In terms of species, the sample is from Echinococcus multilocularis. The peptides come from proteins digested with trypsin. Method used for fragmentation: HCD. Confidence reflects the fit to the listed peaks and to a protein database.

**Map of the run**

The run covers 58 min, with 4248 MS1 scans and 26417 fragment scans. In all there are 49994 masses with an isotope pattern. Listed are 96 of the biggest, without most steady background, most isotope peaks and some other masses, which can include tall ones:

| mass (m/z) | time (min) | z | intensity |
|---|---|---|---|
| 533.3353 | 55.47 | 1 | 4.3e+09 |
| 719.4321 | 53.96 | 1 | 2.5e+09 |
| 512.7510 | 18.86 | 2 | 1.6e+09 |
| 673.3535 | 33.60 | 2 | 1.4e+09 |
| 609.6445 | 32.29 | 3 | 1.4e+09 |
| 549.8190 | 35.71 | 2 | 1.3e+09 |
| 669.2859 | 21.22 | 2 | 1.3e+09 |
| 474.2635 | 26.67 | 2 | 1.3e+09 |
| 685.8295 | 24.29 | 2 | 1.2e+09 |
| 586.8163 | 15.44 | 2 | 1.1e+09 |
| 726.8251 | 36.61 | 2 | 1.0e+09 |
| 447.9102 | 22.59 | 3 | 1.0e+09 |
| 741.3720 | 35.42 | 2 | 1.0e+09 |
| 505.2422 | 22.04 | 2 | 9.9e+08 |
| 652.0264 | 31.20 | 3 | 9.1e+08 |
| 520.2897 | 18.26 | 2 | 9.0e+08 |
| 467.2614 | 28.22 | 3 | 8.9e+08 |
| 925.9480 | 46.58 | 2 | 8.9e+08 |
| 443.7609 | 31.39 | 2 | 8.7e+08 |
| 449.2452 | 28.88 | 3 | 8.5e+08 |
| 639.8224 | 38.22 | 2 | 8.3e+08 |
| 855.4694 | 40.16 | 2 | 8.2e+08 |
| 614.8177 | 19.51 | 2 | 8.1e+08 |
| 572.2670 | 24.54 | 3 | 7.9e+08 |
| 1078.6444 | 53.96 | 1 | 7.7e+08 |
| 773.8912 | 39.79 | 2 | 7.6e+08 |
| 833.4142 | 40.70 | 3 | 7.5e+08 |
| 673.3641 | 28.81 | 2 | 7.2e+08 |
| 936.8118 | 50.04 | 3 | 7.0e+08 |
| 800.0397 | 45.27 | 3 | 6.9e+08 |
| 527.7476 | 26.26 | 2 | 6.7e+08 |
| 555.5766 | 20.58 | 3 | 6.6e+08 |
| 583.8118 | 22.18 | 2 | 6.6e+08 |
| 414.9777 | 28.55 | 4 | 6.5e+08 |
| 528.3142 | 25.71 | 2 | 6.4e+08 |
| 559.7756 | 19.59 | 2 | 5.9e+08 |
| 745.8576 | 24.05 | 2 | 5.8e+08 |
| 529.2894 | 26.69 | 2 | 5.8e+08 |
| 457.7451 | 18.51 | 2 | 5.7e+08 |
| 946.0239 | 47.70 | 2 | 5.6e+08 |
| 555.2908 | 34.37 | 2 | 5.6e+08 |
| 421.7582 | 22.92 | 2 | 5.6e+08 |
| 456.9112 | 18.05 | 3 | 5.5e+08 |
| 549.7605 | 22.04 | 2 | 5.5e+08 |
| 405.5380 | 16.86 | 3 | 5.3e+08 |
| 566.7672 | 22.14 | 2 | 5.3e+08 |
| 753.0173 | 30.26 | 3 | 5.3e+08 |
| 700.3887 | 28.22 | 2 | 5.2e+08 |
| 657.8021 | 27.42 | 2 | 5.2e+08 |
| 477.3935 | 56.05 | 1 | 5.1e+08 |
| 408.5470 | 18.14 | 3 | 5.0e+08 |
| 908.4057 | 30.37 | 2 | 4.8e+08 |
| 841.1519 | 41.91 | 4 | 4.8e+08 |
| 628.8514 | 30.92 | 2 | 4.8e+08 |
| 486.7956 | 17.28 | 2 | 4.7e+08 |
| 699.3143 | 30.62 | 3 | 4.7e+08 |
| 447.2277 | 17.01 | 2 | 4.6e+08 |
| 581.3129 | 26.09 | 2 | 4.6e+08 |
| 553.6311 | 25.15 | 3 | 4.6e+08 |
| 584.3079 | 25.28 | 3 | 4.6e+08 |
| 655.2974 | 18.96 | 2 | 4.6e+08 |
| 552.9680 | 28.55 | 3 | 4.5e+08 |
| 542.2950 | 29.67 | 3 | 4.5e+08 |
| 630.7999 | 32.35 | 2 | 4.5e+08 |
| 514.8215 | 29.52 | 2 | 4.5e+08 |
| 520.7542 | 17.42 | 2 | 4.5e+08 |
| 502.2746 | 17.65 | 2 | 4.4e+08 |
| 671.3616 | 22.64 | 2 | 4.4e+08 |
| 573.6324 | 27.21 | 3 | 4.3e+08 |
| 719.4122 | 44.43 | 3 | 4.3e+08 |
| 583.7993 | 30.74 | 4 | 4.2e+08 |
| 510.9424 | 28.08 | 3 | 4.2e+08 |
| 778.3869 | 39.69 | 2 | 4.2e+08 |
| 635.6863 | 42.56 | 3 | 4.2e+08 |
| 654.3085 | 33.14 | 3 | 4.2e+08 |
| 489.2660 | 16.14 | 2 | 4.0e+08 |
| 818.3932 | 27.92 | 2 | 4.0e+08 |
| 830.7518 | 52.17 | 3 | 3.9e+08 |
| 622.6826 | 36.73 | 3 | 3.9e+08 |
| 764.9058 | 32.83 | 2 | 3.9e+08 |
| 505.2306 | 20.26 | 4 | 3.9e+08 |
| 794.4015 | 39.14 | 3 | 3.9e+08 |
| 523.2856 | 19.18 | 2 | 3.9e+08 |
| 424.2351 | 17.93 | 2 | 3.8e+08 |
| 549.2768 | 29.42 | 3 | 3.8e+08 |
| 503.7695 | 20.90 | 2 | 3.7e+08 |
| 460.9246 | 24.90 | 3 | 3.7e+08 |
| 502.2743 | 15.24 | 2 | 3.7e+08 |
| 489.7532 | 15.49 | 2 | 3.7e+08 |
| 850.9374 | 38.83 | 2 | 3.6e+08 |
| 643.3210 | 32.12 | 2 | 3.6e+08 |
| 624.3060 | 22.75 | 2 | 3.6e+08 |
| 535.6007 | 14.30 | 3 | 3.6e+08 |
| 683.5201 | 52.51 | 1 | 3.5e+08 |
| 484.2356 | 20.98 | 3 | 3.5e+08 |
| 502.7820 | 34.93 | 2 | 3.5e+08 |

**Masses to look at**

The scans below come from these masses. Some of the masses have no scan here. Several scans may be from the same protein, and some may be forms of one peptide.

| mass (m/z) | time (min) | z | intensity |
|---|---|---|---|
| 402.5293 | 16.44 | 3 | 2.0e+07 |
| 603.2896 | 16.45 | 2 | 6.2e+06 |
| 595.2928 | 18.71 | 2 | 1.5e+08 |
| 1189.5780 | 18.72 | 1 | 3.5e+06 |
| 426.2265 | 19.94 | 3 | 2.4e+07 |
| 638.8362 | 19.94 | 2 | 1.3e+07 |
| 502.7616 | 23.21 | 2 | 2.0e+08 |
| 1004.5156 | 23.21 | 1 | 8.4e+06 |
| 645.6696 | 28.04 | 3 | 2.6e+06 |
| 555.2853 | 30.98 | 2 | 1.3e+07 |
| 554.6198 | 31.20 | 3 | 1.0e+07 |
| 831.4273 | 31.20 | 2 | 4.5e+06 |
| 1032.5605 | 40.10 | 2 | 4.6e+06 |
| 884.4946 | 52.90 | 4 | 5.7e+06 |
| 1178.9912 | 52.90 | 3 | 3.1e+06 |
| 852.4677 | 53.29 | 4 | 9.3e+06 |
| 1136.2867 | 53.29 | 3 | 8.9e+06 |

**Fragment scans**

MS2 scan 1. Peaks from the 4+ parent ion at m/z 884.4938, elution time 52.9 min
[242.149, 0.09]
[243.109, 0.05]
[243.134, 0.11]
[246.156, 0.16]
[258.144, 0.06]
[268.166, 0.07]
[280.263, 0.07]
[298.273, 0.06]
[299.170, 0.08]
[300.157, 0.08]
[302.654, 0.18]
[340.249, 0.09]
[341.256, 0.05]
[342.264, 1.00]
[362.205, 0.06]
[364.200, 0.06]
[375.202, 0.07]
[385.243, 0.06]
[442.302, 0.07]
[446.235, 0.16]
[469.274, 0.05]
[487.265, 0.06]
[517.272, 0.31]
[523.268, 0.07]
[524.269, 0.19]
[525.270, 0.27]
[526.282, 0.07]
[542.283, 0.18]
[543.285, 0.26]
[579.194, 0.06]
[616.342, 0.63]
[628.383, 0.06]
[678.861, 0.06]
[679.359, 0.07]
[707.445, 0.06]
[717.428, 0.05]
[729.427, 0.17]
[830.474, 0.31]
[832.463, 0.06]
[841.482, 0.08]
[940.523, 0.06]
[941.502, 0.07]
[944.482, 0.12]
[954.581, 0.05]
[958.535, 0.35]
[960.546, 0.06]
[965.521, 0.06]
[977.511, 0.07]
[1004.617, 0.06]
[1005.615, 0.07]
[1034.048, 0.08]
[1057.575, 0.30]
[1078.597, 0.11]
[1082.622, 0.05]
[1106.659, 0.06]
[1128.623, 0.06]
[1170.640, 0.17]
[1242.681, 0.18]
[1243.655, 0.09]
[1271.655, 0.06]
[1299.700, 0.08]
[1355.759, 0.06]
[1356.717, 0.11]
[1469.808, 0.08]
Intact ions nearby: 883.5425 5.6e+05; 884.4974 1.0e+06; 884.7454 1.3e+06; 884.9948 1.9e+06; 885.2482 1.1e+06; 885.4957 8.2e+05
Peak assignments: 242.149 [internal LQ], 243.109 [internal QN], 243.134 [internal IE], 246.156 [y2], 299.170 [internal INA], 300.157 [y6-NH3^2+], 375.202 [y3], 385.243 [internal TIVA], 442.302 [b4], 446.235 [y4], 469.274 [internal LQNL], 517.272 [y5], 616.342 [y6], 628.383 [b5], 678.861 [b12^2+], 679.359 [b12^2+ isotope], 729.427 [y7], 830.474 [y8], 940.523 [y9-H2O], 941.502 [y9-NH3], 944.482 [b8], 958.535 [y9], 960.546 [y18-NH3^2+], 977.511 [b17^2+], 1034.048 [b18^2+], 1057.575 [b9], 1128.623 [y11], 1170.640 [b10], 1242.681 [y12], 1299.700 [b11], 1355.759 [y13], 1356.717 [b12], 1469.808 [b13]
Likeliest peptide: KSLIWNSDLIEGLELQNLLINAVQTIVAAEAR, secure
Source protein: Succinate dehydrogenase [ubiquinone] flavoprotein subunit, mitochondrial (EmuJ_000422600, A0A068Y498)

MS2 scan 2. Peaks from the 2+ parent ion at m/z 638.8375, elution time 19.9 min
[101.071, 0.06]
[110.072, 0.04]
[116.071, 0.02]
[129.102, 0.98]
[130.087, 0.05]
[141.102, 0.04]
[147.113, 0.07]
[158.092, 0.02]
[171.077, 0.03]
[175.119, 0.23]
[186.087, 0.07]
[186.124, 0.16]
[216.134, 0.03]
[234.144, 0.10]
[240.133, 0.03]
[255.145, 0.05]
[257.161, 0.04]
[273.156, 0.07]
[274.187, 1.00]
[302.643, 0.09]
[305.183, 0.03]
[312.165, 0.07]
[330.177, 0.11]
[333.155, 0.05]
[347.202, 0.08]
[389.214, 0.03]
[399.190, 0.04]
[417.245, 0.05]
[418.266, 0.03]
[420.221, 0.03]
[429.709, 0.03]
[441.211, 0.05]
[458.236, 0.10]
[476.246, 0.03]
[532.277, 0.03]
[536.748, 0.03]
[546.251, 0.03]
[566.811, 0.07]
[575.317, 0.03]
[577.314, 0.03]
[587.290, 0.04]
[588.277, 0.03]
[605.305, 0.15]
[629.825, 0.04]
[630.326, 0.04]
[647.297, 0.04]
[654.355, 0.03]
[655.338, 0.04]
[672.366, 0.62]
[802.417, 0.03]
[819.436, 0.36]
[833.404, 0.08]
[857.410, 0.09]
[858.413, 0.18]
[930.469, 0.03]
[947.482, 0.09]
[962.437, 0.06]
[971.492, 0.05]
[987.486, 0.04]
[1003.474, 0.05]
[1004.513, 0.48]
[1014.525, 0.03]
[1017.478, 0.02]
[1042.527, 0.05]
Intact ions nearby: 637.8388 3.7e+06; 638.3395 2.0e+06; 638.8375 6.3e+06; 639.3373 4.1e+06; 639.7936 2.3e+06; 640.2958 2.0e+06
Peak assignments: 101.071 [immonium Q], 158.092 [y1-NH3], 175.119 [y1], 186.087 [internal GQ], 186.124 [internal GK], 255.145 [b3-H2O], 257.161 [y2-NH3], 273.156 [b3], 274.187 [y2], 312.165 [b4-H2O], 330.177 [b4], 333.155 [internal GQF], 389.214 [y3], 399.190 [internal PVSD], 441.211 [b5-NH3], 458.236 [b5], 476.246 [y4], 566.811 [y10^2+], 575.317 [y5], 587.290 [b6-H2O], 588.277 [b6-NH3], 605.305 [b6], 629.825 [precursor-H2O^2+], 630.326 [precursor-NH3^2+], 654.355 [y6-H2O], 655.338 [y6-NH3], 672.366 [y6], 802.417 [y7-NH3], 819.436 [y7], 930.469 [y8-NH3], 987.486 [y9-NH3], 1003.474 [b10], 1004.513 [y9]
Likeliest peptide: SGKGQFPVSDVR, secure
Source protein: Succinate dehydrogenase [ubiquinone] flavoprotein subunit, mitochondrial (EmuJ_000422600, A0A068Y498)

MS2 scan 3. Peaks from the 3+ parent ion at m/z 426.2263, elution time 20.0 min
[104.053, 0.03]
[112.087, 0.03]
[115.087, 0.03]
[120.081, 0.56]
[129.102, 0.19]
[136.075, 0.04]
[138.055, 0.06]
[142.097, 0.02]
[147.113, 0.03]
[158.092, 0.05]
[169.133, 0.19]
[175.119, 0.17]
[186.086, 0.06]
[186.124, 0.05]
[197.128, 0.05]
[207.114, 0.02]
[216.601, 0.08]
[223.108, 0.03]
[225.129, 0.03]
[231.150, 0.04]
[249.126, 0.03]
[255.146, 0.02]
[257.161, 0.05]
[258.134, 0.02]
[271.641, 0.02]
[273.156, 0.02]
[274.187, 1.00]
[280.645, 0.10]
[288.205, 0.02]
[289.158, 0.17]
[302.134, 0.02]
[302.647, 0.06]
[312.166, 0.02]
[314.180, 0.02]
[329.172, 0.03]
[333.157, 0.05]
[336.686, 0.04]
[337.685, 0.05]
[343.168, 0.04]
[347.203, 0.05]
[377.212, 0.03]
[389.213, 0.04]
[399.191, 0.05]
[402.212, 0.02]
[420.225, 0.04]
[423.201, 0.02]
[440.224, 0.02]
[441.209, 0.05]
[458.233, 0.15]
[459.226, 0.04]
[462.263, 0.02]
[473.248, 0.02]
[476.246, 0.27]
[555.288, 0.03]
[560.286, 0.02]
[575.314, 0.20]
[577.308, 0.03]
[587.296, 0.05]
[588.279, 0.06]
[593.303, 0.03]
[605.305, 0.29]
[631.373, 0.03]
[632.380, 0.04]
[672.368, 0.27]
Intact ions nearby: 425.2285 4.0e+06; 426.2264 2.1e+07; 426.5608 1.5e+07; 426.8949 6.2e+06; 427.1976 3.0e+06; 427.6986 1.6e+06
Same neutral mass as scan 2, in a different charge state and at about the same time. Shared peaks include scan 2's b5, b6, y1, y2, y3, y4, y5 and y6.
Peak assignments: 112.087 [immonium R-NH3], 120.081 [immonium F], 158.092 [y1-NH3], 169.133 [internal PV-CO], 175.119 [y1], 186.086 [internal GQ], 186.124 [internal GK], 197.128 [internal PV], 255.146 [b3-H2O], 257.161 [y2-NH3], 273.156 [b3], 274.187 [y2], 302.134 [internal VSD], 312.166 [b4-H2O], 314.180 [internal KGQ], 333.157 [internal GQF], 336.686 [y6^2+], 343.168 [b7-NH3^2+], 389.213 [y3], 420.225 [precursor-H2O^3+], 440.224 [b5-H2O], 441.209 [b5-NH3], 458.233 [b5], 476.246 [y4], 575.314 [y5], 577.308 [a6], 587.296 [b6-H2O], 588.279 [b6-NH3], 605.305 [b6], 672.368 [y6]
Likeliest peptide: SGKGQFPVSDVR, secure
Source protein: Succinate dehydrogenase [ubiquinone] flavoprotein subunit, mitochondrial (EmuJ_000422600, A0A068Y498)

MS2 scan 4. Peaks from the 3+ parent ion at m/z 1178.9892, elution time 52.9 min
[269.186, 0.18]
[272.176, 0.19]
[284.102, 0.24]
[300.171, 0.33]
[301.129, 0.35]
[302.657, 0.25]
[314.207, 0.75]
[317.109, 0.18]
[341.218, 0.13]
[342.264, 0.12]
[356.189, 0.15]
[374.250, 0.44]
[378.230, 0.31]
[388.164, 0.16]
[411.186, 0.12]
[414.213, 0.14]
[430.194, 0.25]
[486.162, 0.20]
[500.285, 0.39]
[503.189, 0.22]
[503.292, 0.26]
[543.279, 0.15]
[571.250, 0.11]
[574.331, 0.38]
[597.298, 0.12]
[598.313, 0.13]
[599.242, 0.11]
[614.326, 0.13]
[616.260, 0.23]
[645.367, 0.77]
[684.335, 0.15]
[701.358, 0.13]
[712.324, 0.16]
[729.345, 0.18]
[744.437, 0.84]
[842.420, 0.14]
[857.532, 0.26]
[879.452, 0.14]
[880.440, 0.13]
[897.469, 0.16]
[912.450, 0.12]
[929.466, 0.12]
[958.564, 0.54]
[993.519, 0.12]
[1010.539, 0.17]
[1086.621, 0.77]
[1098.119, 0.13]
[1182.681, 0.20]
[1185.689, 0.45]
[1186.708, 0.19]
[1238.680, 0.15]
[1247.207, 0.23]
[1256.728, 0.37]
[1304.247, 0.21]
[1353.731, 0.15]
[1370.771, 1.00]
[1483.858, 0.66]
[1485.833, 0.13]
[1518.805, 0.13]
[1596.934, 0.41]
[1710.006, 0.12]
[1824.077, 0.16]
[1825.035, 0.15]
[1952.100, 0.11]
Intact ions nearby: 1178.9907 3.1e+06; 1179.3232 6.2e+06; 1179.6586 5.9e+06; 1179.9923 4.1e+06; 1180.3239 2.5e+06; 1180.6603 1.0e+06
Peak assignments: 272.176 [internal IW-CO], 300.171 [internal IW], 301.129 [internal WN], 314.207 [b3], 317.109 [internal NSD], 341.218 [internal NLL], 356.189 [internal LQN], 374.250 [y3], 414.213 [internal IWN], 430.194 [internal NSDL], 500.285 [b4], 503.189 [internal WNSD], 503.292 [y4], 574.331 [y5], 597.298 [b5-NH3], 614.326 [b5], 645.367 [y6], 684.335 [b6-NH3], 701.358 [b6], 744.437 [y7], 912.450 [b8-NH3], 929.466 [b8], 958.564 [y9], 1086.621 [y10], 1182.681 [y22^2+], 1185.689 [y11], 1238.680 [y23-NH3^2+], 1247.207 [y23^2+], 1256.728 [y12], 1353.731 [y13-NH3], 1370.771 [y13], 1483.858 [y14], 1596.934 [y15], 1710.006 [y16], 1824.077 [y17], 1952.100 [y18]
Likeliest peptide: SLIWNSDLIEGLELQNLLINAVQTIVAAEARK, secure
Source protein: Succinate dehydrogenase [ubiquinone] flavoprotein subunit, mitochondrial (EmuJ_000422600, A0A068Y498)

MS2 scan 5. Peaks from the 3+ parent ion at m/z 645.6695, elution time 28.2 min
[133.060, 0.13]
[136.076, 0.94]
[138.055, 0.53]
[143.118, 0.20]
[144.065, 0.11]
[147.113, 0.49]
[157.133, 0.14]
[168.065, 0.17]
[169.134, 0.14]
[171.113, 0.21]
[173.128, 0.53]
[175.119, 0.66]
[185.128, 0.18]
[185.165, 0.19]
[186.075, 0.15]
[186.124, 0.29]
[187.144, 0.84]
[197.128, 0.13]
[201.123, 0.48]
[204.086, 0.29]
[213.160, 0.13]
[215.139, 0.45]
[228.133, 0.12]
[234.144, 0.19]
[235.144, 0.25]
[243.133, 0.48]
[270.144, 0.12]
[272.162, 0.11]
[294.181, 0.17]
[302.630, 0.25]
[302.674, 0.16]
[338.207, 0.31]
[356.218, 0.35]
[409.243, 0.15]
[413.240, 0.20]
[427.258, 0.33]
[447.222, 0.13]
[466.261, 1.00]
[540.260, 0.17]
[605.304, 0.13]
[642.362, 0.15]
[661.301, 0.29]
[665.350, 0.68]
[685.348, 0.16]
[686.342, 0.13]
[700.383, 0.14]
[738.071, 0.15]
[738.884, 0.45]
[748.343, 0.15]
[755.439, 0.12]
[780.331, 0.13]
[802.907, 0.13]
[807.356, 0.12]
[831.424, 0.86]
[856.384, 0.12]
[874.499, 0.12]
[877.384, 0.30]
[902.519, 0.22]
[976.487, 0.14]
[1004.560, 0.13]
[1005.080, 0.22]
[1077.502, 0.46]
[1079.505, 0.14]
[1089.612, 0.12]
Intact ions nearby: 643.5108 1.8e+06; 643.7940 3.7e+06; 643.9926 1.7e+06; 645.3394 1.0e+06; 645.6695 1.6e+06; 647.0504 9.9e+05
Peak assignments: 175.119 [y1], 466.261 [y7^2+], 605.304 [b6], 665.350 [y11^2+], 738.884 [y12^2+], 802.907 [y13^2+], 831.424 [y14^2+]
Likeliest peptide: SGKGQFPVSDVRLEMQR with an M+1 precursor, probable
Source protein: Succinate dehydrogenase [ubiquinone] flavoprotein subunit, mitochondrial (EmuJ_000422600, A0A068Y498)

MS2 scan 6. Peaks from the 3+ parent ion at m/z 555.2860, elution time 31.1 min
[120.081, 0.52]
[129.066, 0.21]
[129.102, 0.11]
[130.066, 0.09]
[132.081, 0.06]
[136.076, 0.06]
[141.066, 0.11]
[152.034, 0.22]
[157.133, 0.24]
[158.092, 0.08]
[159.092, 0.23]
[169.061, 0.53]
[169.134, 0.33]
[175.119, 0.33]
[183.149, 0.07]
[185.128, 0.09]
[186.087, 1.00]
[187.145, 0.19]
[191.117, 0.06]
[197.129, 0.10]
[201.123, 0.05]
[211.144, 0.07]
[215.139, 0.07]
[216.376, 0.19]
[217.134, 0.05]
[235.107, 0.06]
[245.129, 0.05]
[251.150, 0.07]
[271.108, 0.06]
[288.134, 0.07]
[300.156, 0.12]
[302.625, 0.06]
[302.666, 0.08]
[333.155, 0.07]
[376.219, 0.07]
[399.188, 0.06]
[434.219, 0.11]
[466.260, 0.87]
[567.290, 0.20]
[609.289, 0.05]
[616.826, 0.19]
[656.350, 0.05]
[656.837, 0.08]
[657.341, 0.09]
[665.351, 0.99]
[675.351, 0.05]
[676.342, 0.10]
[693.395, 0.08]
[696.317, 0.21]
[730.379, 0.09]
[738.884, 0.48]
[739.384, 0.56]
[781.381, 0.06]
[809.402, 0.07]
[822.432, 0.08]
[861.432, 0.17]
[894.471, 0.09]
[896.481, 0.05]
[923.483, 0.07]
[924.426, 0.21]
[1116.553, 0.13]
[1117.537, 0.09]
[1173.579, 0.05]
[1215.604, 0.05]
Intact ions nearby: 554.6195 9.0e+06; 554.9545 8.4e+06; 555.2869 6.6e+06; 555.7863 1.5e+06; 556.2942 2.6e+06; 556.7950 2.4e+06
Peak assignments: 120.081 [immonium F], 158.092 [a2], 169.061 [b2-NH3], 169.134 [internal PV-CO], 175.119 [y1], 186.087 [b2], 197.129 [internal PV], 217.134 [internal FP-CO], 245.129 [internal FP], 333.155 [b3], 399.188 [internal PVSD], 434.219 [y3], 466.260 [y7^2+], 567.290 [y9^2+], 616.826 [y10^2+], 656.350 [y11-H2O^2+], 656.837 [y11-NH3^2+], 657.341 [y11-NH3^2+ isotope], 665.351 [y11^2+], 676.342 [y5], 738.884 [y12^2+], 739.384 [y12^2+ isotope], 1116.553 [y9-NH3], 1215.604 [y10-NH3]
Likeliest peptide: GQFPVSDVRLEMQR with an M+2 precursor, secure
Source protein: Succinate dehydrogenase [ubiquinone] flavoprotein subunit, mitochondrial (EmuJ_000422600, A0A068Y498)

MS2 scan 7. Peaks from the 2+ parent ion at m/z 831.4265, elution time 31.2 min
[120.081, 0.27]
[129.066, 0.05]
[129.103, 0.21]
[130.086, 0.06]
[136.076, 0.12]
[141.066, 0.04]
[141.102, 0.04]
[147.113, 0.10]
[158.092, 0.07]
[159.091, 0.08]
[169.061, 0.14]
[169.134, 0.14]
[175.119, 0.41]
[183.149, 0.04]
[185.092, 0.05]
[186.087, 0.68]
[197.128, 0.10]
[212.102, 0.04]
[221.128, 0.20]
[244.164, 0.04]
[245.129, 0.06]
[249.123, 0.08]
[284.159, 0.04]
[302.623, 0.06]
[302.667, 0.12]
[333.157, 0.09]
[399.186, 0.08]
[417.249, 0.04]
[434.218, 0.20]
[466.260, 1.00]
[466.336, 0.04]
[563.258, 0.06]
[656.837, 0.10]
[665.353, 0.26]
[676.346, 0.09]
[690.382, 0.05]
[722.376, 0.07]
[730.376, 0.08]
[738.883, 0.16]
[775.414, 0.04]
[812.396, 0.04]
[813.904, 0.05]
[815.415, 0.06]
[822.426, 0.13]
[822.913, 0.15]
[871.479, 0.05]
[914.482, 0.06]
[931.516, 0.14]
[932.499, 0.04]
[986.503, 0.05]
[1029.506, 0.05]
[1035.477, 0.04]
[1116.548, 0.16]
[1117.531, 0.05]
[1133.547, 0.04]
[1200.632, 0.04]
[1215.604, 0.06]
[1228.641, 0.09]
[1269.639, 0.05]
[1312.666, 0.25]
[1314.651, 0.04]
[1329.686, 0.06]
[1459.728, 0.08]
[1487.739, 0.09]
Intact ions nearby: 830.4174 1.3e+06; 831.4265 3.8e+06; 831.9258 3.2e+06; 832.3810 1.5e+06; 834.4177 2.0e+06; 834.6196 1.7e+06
Peak assignments: 120.081 [immonium F], 158.092 [a2], 169.061 [b2-NH3], 169.134 [internal PV-CO], 175.119 [y1], 186.087 [b2], 197.128 [internal PV], 245.129 [internal FP], 284.159 [internal PVS], 333.157 [b3], 399.186 [internal PVSD], 434.218 [y3], 466.260 [y7^2+], 563.258 [y4], 656.837 [y11-NH3^2+], 665.353 [y11^2+], 676.346 [y5], 730.376 [y12-NH3^2+], 738.883 [y12^2+], 812.396 [b8-H2O], 815.415 [y6-NH3], 822.426 [precursor-H2O^2+], 822.913 [precursor-NH3^2+], 914.482 [y7-NH3], 931.516 [y7], 986.503 [b9], 1029.506 [y8-NH3], 1116.548 [y9-NH3], 1200.632 [a11], 1215.604 [y10-NH3], 1228.641 [b11], 1312.666 [y11-NH3], 1329.686 [y11], 1459.728 [y12-NH3], 1487.739 [b13]
Likeliest peptide: GQFPVSDVRLEMQR, secure
Source protein: Succinate dehydrogenase [ubiquinone] flavoprotein subunit, mitochondrial (EmuJ_000422600, A0A068Y498)

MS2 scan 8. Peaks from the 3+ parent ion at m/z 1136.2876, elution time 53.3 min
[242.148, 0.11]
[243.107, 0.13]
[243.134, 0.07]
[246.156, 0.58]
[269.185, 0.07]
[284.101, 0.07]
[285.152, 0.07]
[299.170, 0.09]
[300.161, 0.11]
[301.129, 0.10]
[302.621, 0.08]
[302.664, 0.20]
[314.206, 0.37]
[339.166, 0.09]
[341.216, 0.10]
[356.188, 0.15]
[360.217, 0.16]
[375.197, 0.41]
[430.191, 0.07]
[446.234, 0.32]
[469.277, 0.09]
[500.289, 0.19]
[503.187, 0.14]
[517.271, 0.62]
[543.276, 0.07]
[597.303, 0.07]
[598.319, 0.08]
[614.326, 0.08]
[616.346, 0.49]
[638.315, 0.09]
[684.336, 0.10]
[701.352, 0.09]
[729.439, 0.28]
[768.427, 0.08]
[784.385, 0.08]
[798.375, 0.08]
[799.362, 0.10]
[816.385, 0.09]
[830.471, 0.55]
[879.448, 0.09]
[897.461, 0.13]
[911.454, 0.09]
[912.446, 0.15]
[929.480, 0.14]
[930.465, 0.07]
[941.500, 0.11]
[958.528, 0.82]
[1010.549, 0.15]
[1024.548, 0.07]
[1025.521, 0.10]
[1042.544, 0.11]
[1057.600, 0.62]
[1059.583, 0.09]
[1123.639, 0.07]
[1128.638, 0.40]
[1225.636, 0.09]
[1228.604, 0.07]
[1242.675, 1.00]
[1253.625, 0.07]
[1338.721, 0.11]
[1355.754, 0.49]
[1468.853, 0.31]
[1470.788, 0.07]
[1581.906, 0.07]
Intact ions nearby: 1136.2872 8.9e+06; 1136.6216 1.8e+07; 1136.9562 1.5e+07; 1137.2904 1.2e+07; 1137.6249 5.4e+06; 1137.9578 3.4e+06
Against scan 4, the neutral mass is about 128.10 Da lighter. The peaks in common include that scan's b3, b4, b5, b6 and b8. Shifted by that mass: that scan's y5 to 446.234 (y4 here), y6 to 517.271 (y5 here), y7 to 616.346 (y6 here), y9 to 830.471 (y8 here), y10 to 958.528 (y9 here).
Peak assignments: 242.148 [internal LQ], 243.107 [internal QN], 243.134 [internal IE], 246.156 [y2], 285.152 [internal NAV], 299.170 [internal INA], 300.161 [y6-NH3^2+], 301.129 [internal WN], 314.206 [b3], 341.216 [internal NLL], 375.197 [y3], 430.191 [internal NSDL], 446.234 [y4], 469.277 [internal LQNL], 500.289 [b4], 503.187 [internal WNSD], 517.271 [y5], 597.303 [b5-NH3], 614.326 [b5], 616.346 [y6], 684.336 [b6-NH3], 701.352 [b6], 729.439 [y7], 798.375 [b7-H2O], 799.362 [b7-NH3], 816.385 [b7], 830.471 [y8], 911.454 [b8-H2O], 912.446 [b8-NH3], 929.480 [b8], 941.500 [y9-NH3], 958.528 [y9], 1024.548 [b9-H2O], 1025.521 [b9-NH3], 1042.544 [b9], 1057.600 [y10], 1128.638 [y11], 1225.636 [y12-NH3], 1228.604 [b11], 1242.675 [y12], 1338.721 [y13-NH3], 1355.754 [y13], 1468.853 [y14], 1581.906 [y15]
Likeliest peptide: SLIWNSDLIEGLELQNLLINAVQTIVAAEAR, secure
Source protein: Succinate dehydrogenase [ubiquinone] flavoprotein subunit, mitochondrial (EmuJ_000422600, A0A068Y498)

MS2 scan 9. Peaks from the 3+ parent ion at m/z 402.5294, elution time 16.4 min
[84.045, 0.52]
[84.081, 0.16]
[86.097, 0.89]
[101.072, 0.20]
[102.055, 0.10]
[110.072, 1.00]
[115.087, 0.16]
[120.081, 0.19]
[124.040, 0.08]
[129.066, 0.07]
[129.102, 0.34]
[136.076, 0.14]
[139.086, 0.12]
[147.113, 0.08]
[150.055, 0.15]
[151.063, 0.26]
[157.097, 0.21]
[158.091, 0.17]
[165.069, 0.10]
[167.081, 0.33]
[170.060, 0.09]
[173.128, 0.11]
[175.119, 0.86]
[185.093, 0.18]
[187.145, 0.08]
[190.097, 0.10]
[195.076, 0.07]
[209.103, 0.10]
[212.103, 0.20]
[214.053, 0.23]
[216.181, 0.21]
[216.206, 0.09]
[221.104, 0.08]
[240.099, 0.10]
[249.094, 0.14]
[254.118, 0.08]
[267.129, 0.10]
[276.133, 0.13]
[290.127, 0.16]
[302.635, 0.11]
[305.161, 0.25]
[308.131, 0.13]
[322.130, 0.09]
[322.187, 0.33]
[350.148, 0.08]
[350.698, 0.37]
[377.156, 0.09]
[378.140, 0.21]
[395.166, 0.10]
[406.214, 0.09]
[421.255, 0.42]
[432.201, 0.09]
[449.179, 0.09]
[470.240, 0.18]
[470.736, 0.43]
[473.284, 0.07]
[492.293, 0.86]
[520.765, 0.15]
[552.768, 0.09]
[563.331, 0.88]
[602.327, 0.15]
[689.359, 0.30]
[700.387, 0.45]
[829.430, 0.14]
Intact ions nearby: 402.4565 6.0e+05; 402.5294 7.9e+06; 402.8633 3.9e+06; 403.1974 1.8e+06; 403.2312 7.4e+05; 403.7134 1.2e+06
Peak assignments: 84.045 [immonium E-H2O], 101.072 [immonium Q], 102.055 [immonium E], 110.072 [immonium H], 120.081 [immonium F], 158.091 [y1-NH3], 175.119 [y1], 185.093 [b2-CH4SO], 209.103 [internal HA], 249.094 [b2], 305.161 [y2-NH3], 322.130 [b5^2+], 322.187 [y2], 350.698 [y6^2+], 377.156 [b3], 395.166 [internal QEH], 406.214 [y7-H2O^2+], 421.255 [y3], 470.240 [y8-H2O^2+], 470.736 [y8-NH3^2+], 492.293 [y4], 520.765 [y9-CH4SO^2+], 552.768 [y9^2+], 563.331 [y5], 700.387 [y6], 829.430 [y7]
Likeliest peptide: TM[Oxidation]QEHAAVFR, secure
Source protein: Succinate dehydrogenase [ubiquinone] flavoprotein subunit, mitochondrial (EmuJ_000422600, A0A068Y498)

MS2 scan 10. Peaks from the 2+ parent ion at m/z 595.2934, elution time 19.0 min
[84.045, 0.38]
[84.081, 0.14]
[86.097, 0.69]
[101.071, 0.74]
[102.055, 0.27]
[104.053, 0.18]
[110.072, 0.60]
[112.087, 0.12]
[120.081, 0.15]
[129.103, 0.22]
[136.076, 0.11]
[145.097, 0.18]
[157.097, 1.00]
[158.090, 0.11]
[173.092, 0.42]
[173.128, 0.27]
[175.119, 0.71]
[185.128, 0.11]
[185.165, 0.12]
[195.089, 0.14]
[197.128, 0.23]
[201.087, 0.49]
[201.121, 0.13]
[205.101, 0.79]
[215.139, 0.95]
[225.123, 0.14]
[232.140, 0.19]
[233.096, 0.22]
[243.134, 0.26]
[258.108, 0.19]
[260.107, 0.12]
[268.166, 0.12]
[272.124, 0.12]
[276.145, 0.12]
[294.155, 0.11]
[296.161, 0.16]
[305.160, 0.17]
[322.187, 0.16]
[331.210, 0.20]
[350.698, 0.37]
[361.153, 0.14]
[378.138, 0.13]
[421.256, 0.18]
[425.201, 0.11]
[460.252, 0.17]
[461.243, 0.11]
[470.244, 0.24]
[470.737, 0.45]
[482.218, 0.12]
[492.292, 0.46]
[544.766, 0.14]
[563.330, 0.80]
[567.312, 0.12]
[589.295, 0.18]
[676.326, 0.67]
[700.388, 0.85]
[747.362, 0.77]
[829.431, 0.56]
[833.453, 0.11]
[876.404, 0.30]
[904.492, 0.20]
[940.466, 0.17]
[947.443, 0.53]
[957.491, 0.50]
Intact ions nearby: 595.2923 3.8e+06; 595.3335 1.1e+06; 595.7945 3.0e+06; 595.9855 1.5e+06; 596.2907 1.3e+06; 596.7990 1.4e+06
Compared with scan 9, the neutral mass is about 15.99 Da lighter. Recurring here: that scan's y1, y2, y3, y4, y5, y6, y6^2+ and y7. Shifted by that mass, divided by the ion's charge: scan 9's b2 to 233.096, b3 to 361.153, y9^2+ to 544.766.
Peak assignments: 84.045 [immonium E-H2O], 101.071 [immonium Q], 102.055 [immonium E], 104.053 [immonium M], 110.072 [immonium H], 112.087 [immonium R-NH3], 120.081 [immonium F], 158.090 [y1-NH3], 175.119 [y1], 205.101 [a2], 233.096 [b2], 305.160 [y2-NH3], 322.187 [y2], 350.698 [y6^2+], 361.153 [b3], 421.256 [y3], 470.244 [y8-H2O^2+], 470.737 [y8-NH3^2+], 492.292 [y4], 544.766 [y9^2+], 563.330 [y5], 700.388 [y6], 829.431 [y7], 940.466 [y8-NH3], 957.491 [y8]
Likeliest peptide: TMQEHAAVFR, secure
Source protein: Succinate dehydrogenase [ubiquinone] flavoprotein subunit, mitochondrial (EmuJ_000422600, A0A068Y498)

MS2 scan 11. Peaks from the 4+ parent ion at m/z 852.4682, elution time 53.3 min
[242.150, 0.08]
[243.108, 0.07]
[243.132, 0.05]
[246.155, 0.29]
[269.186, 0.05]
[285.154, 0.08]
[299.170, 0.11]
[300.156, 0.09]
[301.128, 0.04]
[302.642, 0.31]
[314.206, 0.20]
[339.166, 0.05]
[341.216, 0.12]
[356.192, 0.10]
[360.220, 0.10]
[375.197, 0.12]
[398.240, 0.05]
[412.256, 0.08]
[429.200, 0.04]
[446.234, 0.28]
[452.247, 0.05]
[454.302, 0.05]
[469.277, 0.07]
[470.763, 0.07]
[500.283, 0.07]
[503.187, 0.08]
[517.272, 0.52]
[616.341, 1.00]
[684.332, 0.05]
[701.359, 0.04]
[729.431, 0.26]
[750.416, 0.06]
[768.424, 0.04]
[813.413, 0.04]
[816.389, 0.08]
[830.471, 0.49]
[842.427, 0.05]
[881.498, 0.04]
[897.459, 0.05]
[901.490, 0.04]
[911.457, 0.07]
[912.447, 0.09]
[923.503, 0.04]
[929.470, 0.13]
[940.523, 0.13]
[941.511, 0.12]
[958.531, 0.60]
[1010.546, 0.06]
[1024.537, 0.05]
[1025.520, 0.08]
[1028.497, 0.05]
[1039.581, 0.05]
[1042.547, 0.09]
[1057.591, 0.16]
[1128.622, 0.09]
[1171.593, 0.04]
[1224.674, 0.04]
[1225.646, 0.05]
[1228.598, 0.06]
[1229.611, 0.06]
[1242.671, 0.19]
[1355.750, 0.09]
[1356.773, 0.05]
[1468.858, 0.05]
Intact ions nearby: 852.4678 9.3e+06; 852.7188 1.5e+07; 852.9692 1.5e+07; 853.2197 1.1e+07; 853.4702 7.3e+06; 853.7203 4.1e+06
The same neutral mass as scan 8, at another charge and at about the same time. Shared peaks include that scan's y7, y8, y9, y10, y11, y12, y13 and y14.
Peak assignments: 242.150 [internal LQ], 243.108 [internal QN], 243.132 [internal IE], 246.155 [y2], 285.154 [internal NAV], 299.170 [internal INA], 300.156 [y6-NH3^2+], 301.128 [internal WN], 314.206 [b3], 341.216 [internal NLL], 356.192 [internal LQN], 375.197 [y3], 398.240 [internal INAV], 412.256 [internal LINA], 429.200 [internal EGLE], 446.234 [y4], 454.302 [internal NLLI], 469.277 [internal LQNL], 470.763 [y9-H2O^2+], 500.283 [b4], 503.187 [internal WNSD], 517.272 [y5], 616.341 [y6], 684.332 [b6-NH3], 701.359 [b6], 729.431 [y7], 816.389 [b7], 830.471 [y8], 911.457 [b8-H2O], 912.447 [b8-NH3], 929.470 [b8], 940.523 [y9-H2O], 941.511 [y9-NH3], 958.531 [y9], 1024.537 [b9-H2O], 1025.520 [b9-NH3], 1039.581 [y10-H2O], 1042.547 [b9], 1057.591 [y10], 1128.622 [y11], 1171.593 [b10], 1224.674 [y12-H2O], 1225.646 [y12-NH3], 1228.598 [b11], 1229.611 [b11 isotope], 1242.671 [y12], 1355.750 [y13], 1468.858 [y14]
Likeliest peptide: SLIWNSDLIEGLELQNLLINAVQTIVAAEAR, secure
Source protein: Succinate dehydrogenase [ubiquinone] flavoprotein subunit, mitochondrial (EmuJ_000422600, A0A068Y498)

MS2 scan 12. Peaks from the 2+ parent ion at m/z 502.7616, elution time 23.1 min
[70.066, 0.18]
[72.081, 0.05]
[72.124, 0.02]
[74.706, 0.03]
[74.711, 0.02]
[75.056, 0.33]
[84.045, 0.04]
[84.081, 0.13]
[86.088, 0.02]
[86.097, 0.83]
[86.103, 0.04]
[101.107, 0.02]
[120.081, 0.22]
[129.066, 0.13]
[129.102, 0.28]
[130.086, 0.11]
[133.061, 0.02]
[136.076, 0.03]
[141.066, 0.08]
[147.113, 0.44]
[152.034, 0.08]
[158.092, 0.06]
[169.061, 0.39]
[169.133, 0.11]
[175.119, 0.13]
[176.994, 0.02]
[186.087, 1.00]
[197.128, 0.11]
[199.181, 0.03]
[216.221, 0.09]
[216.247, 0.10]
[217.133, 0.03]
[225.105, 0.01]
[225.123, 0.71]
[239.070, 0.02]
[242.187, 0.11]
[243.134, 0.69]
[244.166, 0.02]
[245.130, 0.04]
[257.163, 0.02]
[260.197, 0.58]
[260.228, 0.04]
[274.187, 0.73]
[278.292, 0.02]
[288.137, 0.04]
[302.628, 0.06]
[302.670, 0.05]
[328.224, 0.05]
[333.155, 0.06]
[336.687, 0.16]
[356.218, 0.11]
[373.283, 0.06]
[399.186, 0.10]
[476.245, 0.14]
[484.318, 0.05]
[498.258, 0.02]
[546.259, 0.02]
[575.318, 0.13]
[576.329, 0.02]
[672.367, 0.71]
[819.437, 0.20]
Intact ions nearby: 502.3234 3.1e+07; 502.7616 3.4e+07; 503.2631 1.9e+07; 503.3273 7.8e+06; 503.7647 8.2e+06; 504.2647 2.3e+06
Compared with scan 3, the neutral mass is about 272.15 Da lighter. The peaks in common include that scan's y1, y2, y4, y5, y6 and y6^2+. Shifted by that mass: scan 3's b5 to 186.087 (b2 here), b6 to 333.155 (b3 here).
Peak assignments: 70.066 [immonium P], 72.081 [immonium V], 84.045 [immonium Q-NH3], 120.081 [immonium F], 158.092 [a2], 169.061 [b2-NH3], 169.133 [internal PV-CO], 175.119 [y1], 186.087 [b2], 197.128 [internal PV], 217.133 [internal FP-CO], 245.130 [internal FP], 257.163 [y2-NH3], 274.187 [y2], 333.155 [b3], 336.687 [y6^2+], 399.186 [internal PVSD], 476.245 [y4], 498.258 [internal PVSDV], 575.318 [y5], 672.367 [y6], 819.437 [y7]
Likeliest peptide: GQFPVSDVR, secure
Source protein: Succinate dehydrogenase [ubiquinone] flavoprotein subunit, mitochondrial (EmuJ_000422600, A0A068Y498)

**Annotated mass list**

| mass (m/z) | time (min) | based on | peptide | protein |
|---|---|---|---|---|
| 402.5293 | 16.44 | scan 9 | TM[Oxidation]QEHAAVFR | Succinate dehydrogenase [ubiquinone] flavoprotein subunit, mitochondrial (A0A068Y498) |
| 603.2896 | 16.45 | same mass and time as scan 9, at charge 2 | TM[Oxidation]QEHAAVFR | Succinate dehydrogenase [ubiquinone] flavoprotein subunit, mitochondrial (A0A068Y498) |
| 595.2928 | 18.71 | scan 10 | TMQEHAAVFR | Succinate dehydrogenase [ubiquinone] flavoprotein subunit, mitochondrial (A0A068Y498) |
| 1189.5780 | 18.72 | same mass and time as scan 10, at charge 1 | TMQEHAAVFR | Succinate dehydrogenase [ubiquinone] flavoprotein subunit, mitochondrial (A0A068Y498) |
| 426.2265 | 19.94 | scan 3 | SGKGQFPVSDVR | Succinate dehydrogenase [ubiquinone] flavoprotein subunit, mitochondrial (A0A068Y498) |
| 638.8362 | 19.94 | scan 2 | SGKGQFPVSDVR | Succinate dehydrogenase [ubiquinone] flavoprotein subunit, mitochondrial (A0A068Y498) |
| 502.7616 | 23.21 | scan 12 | GQFPVSDVR | Succinate dehydrogenase [ubiquinone] flavoprotein subunit, mitochondrial (A0A068Y498) |
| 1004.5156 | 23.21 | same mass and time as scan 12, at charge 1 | GQFPVSDVR | Succinate dehydrogenase [ubiquinone] flavoprotein subunit, mitochondrial (A0A068Y498) |
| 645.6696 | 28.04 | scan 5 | SGKGQFPVSDVRLEMQR with an M+1 precursor | Succinate dehydrogenase [ubiquinone] flavoprotein subunit, mitochondrial (A0A068Y498) |
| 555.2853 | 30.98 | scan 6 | GQFPVSDVRLEMQR with an M+2 precursor | Succinate dehydrogenase [ubiquinone] flavoprotein subunit, mitochondrial (A0A068Y498) |
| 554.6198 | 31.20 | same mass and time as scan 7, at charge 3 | GQFPVSDVRLEMQR | Succinate dehydrogenase [ubiquinone] flavoprotein subunit, mitochondrial (A0A068Y498) |
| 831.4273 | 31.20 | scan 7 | GQFPVSDVRLEMQR | Succinate dehydrogenase [ubiquinone] flavoprotein subunit, mitochondrial (A0A068Y498) |
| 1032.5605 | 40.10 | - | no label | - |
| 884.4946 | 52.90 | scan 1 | KSLIWNSDLIEGLELQNLLINAVQTIVAAEAR | Succinate dehydrogenase [ubiquinone] flavoprotein subunit, mitochondrial (A0A068Y498) |
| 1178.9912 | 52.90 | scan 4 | SLIWNSDLIEGLELQNLLINAVQTIVAAEARK | Succinate dehydrogenase [ubiquinone] flavoprotein subunit, mitochondrial (A0A068Y498) |
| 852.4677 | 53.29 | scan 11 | SLIWNSDLIEGLELQNLLINAVQTIVAAEAR | Succinate dehydrogenase [ubiquinone] flavoprotein subunit, mitochondrial (A0A068Y498) |
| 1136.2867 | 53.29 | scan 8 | SLIWNSDLIEGLELQNLLINAVQTIVAAEAR | Succinate dehydrogenase [ubiquinone] flavoprotein subunit, mitochondrial (A0A068Y498) |

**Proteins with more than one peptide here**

- Scans 1, 2, 3, 4, 5, 6, 7, 8, 9, 10, 11 and 12: 8 peptides of Succinate dehydrogenase [ubiquinone] flavoprotein subunit, mitochondrial (EmuJ_000422600, A0A068Y498). These scans cover residues 497-523 and 551-583 of its 661 residues.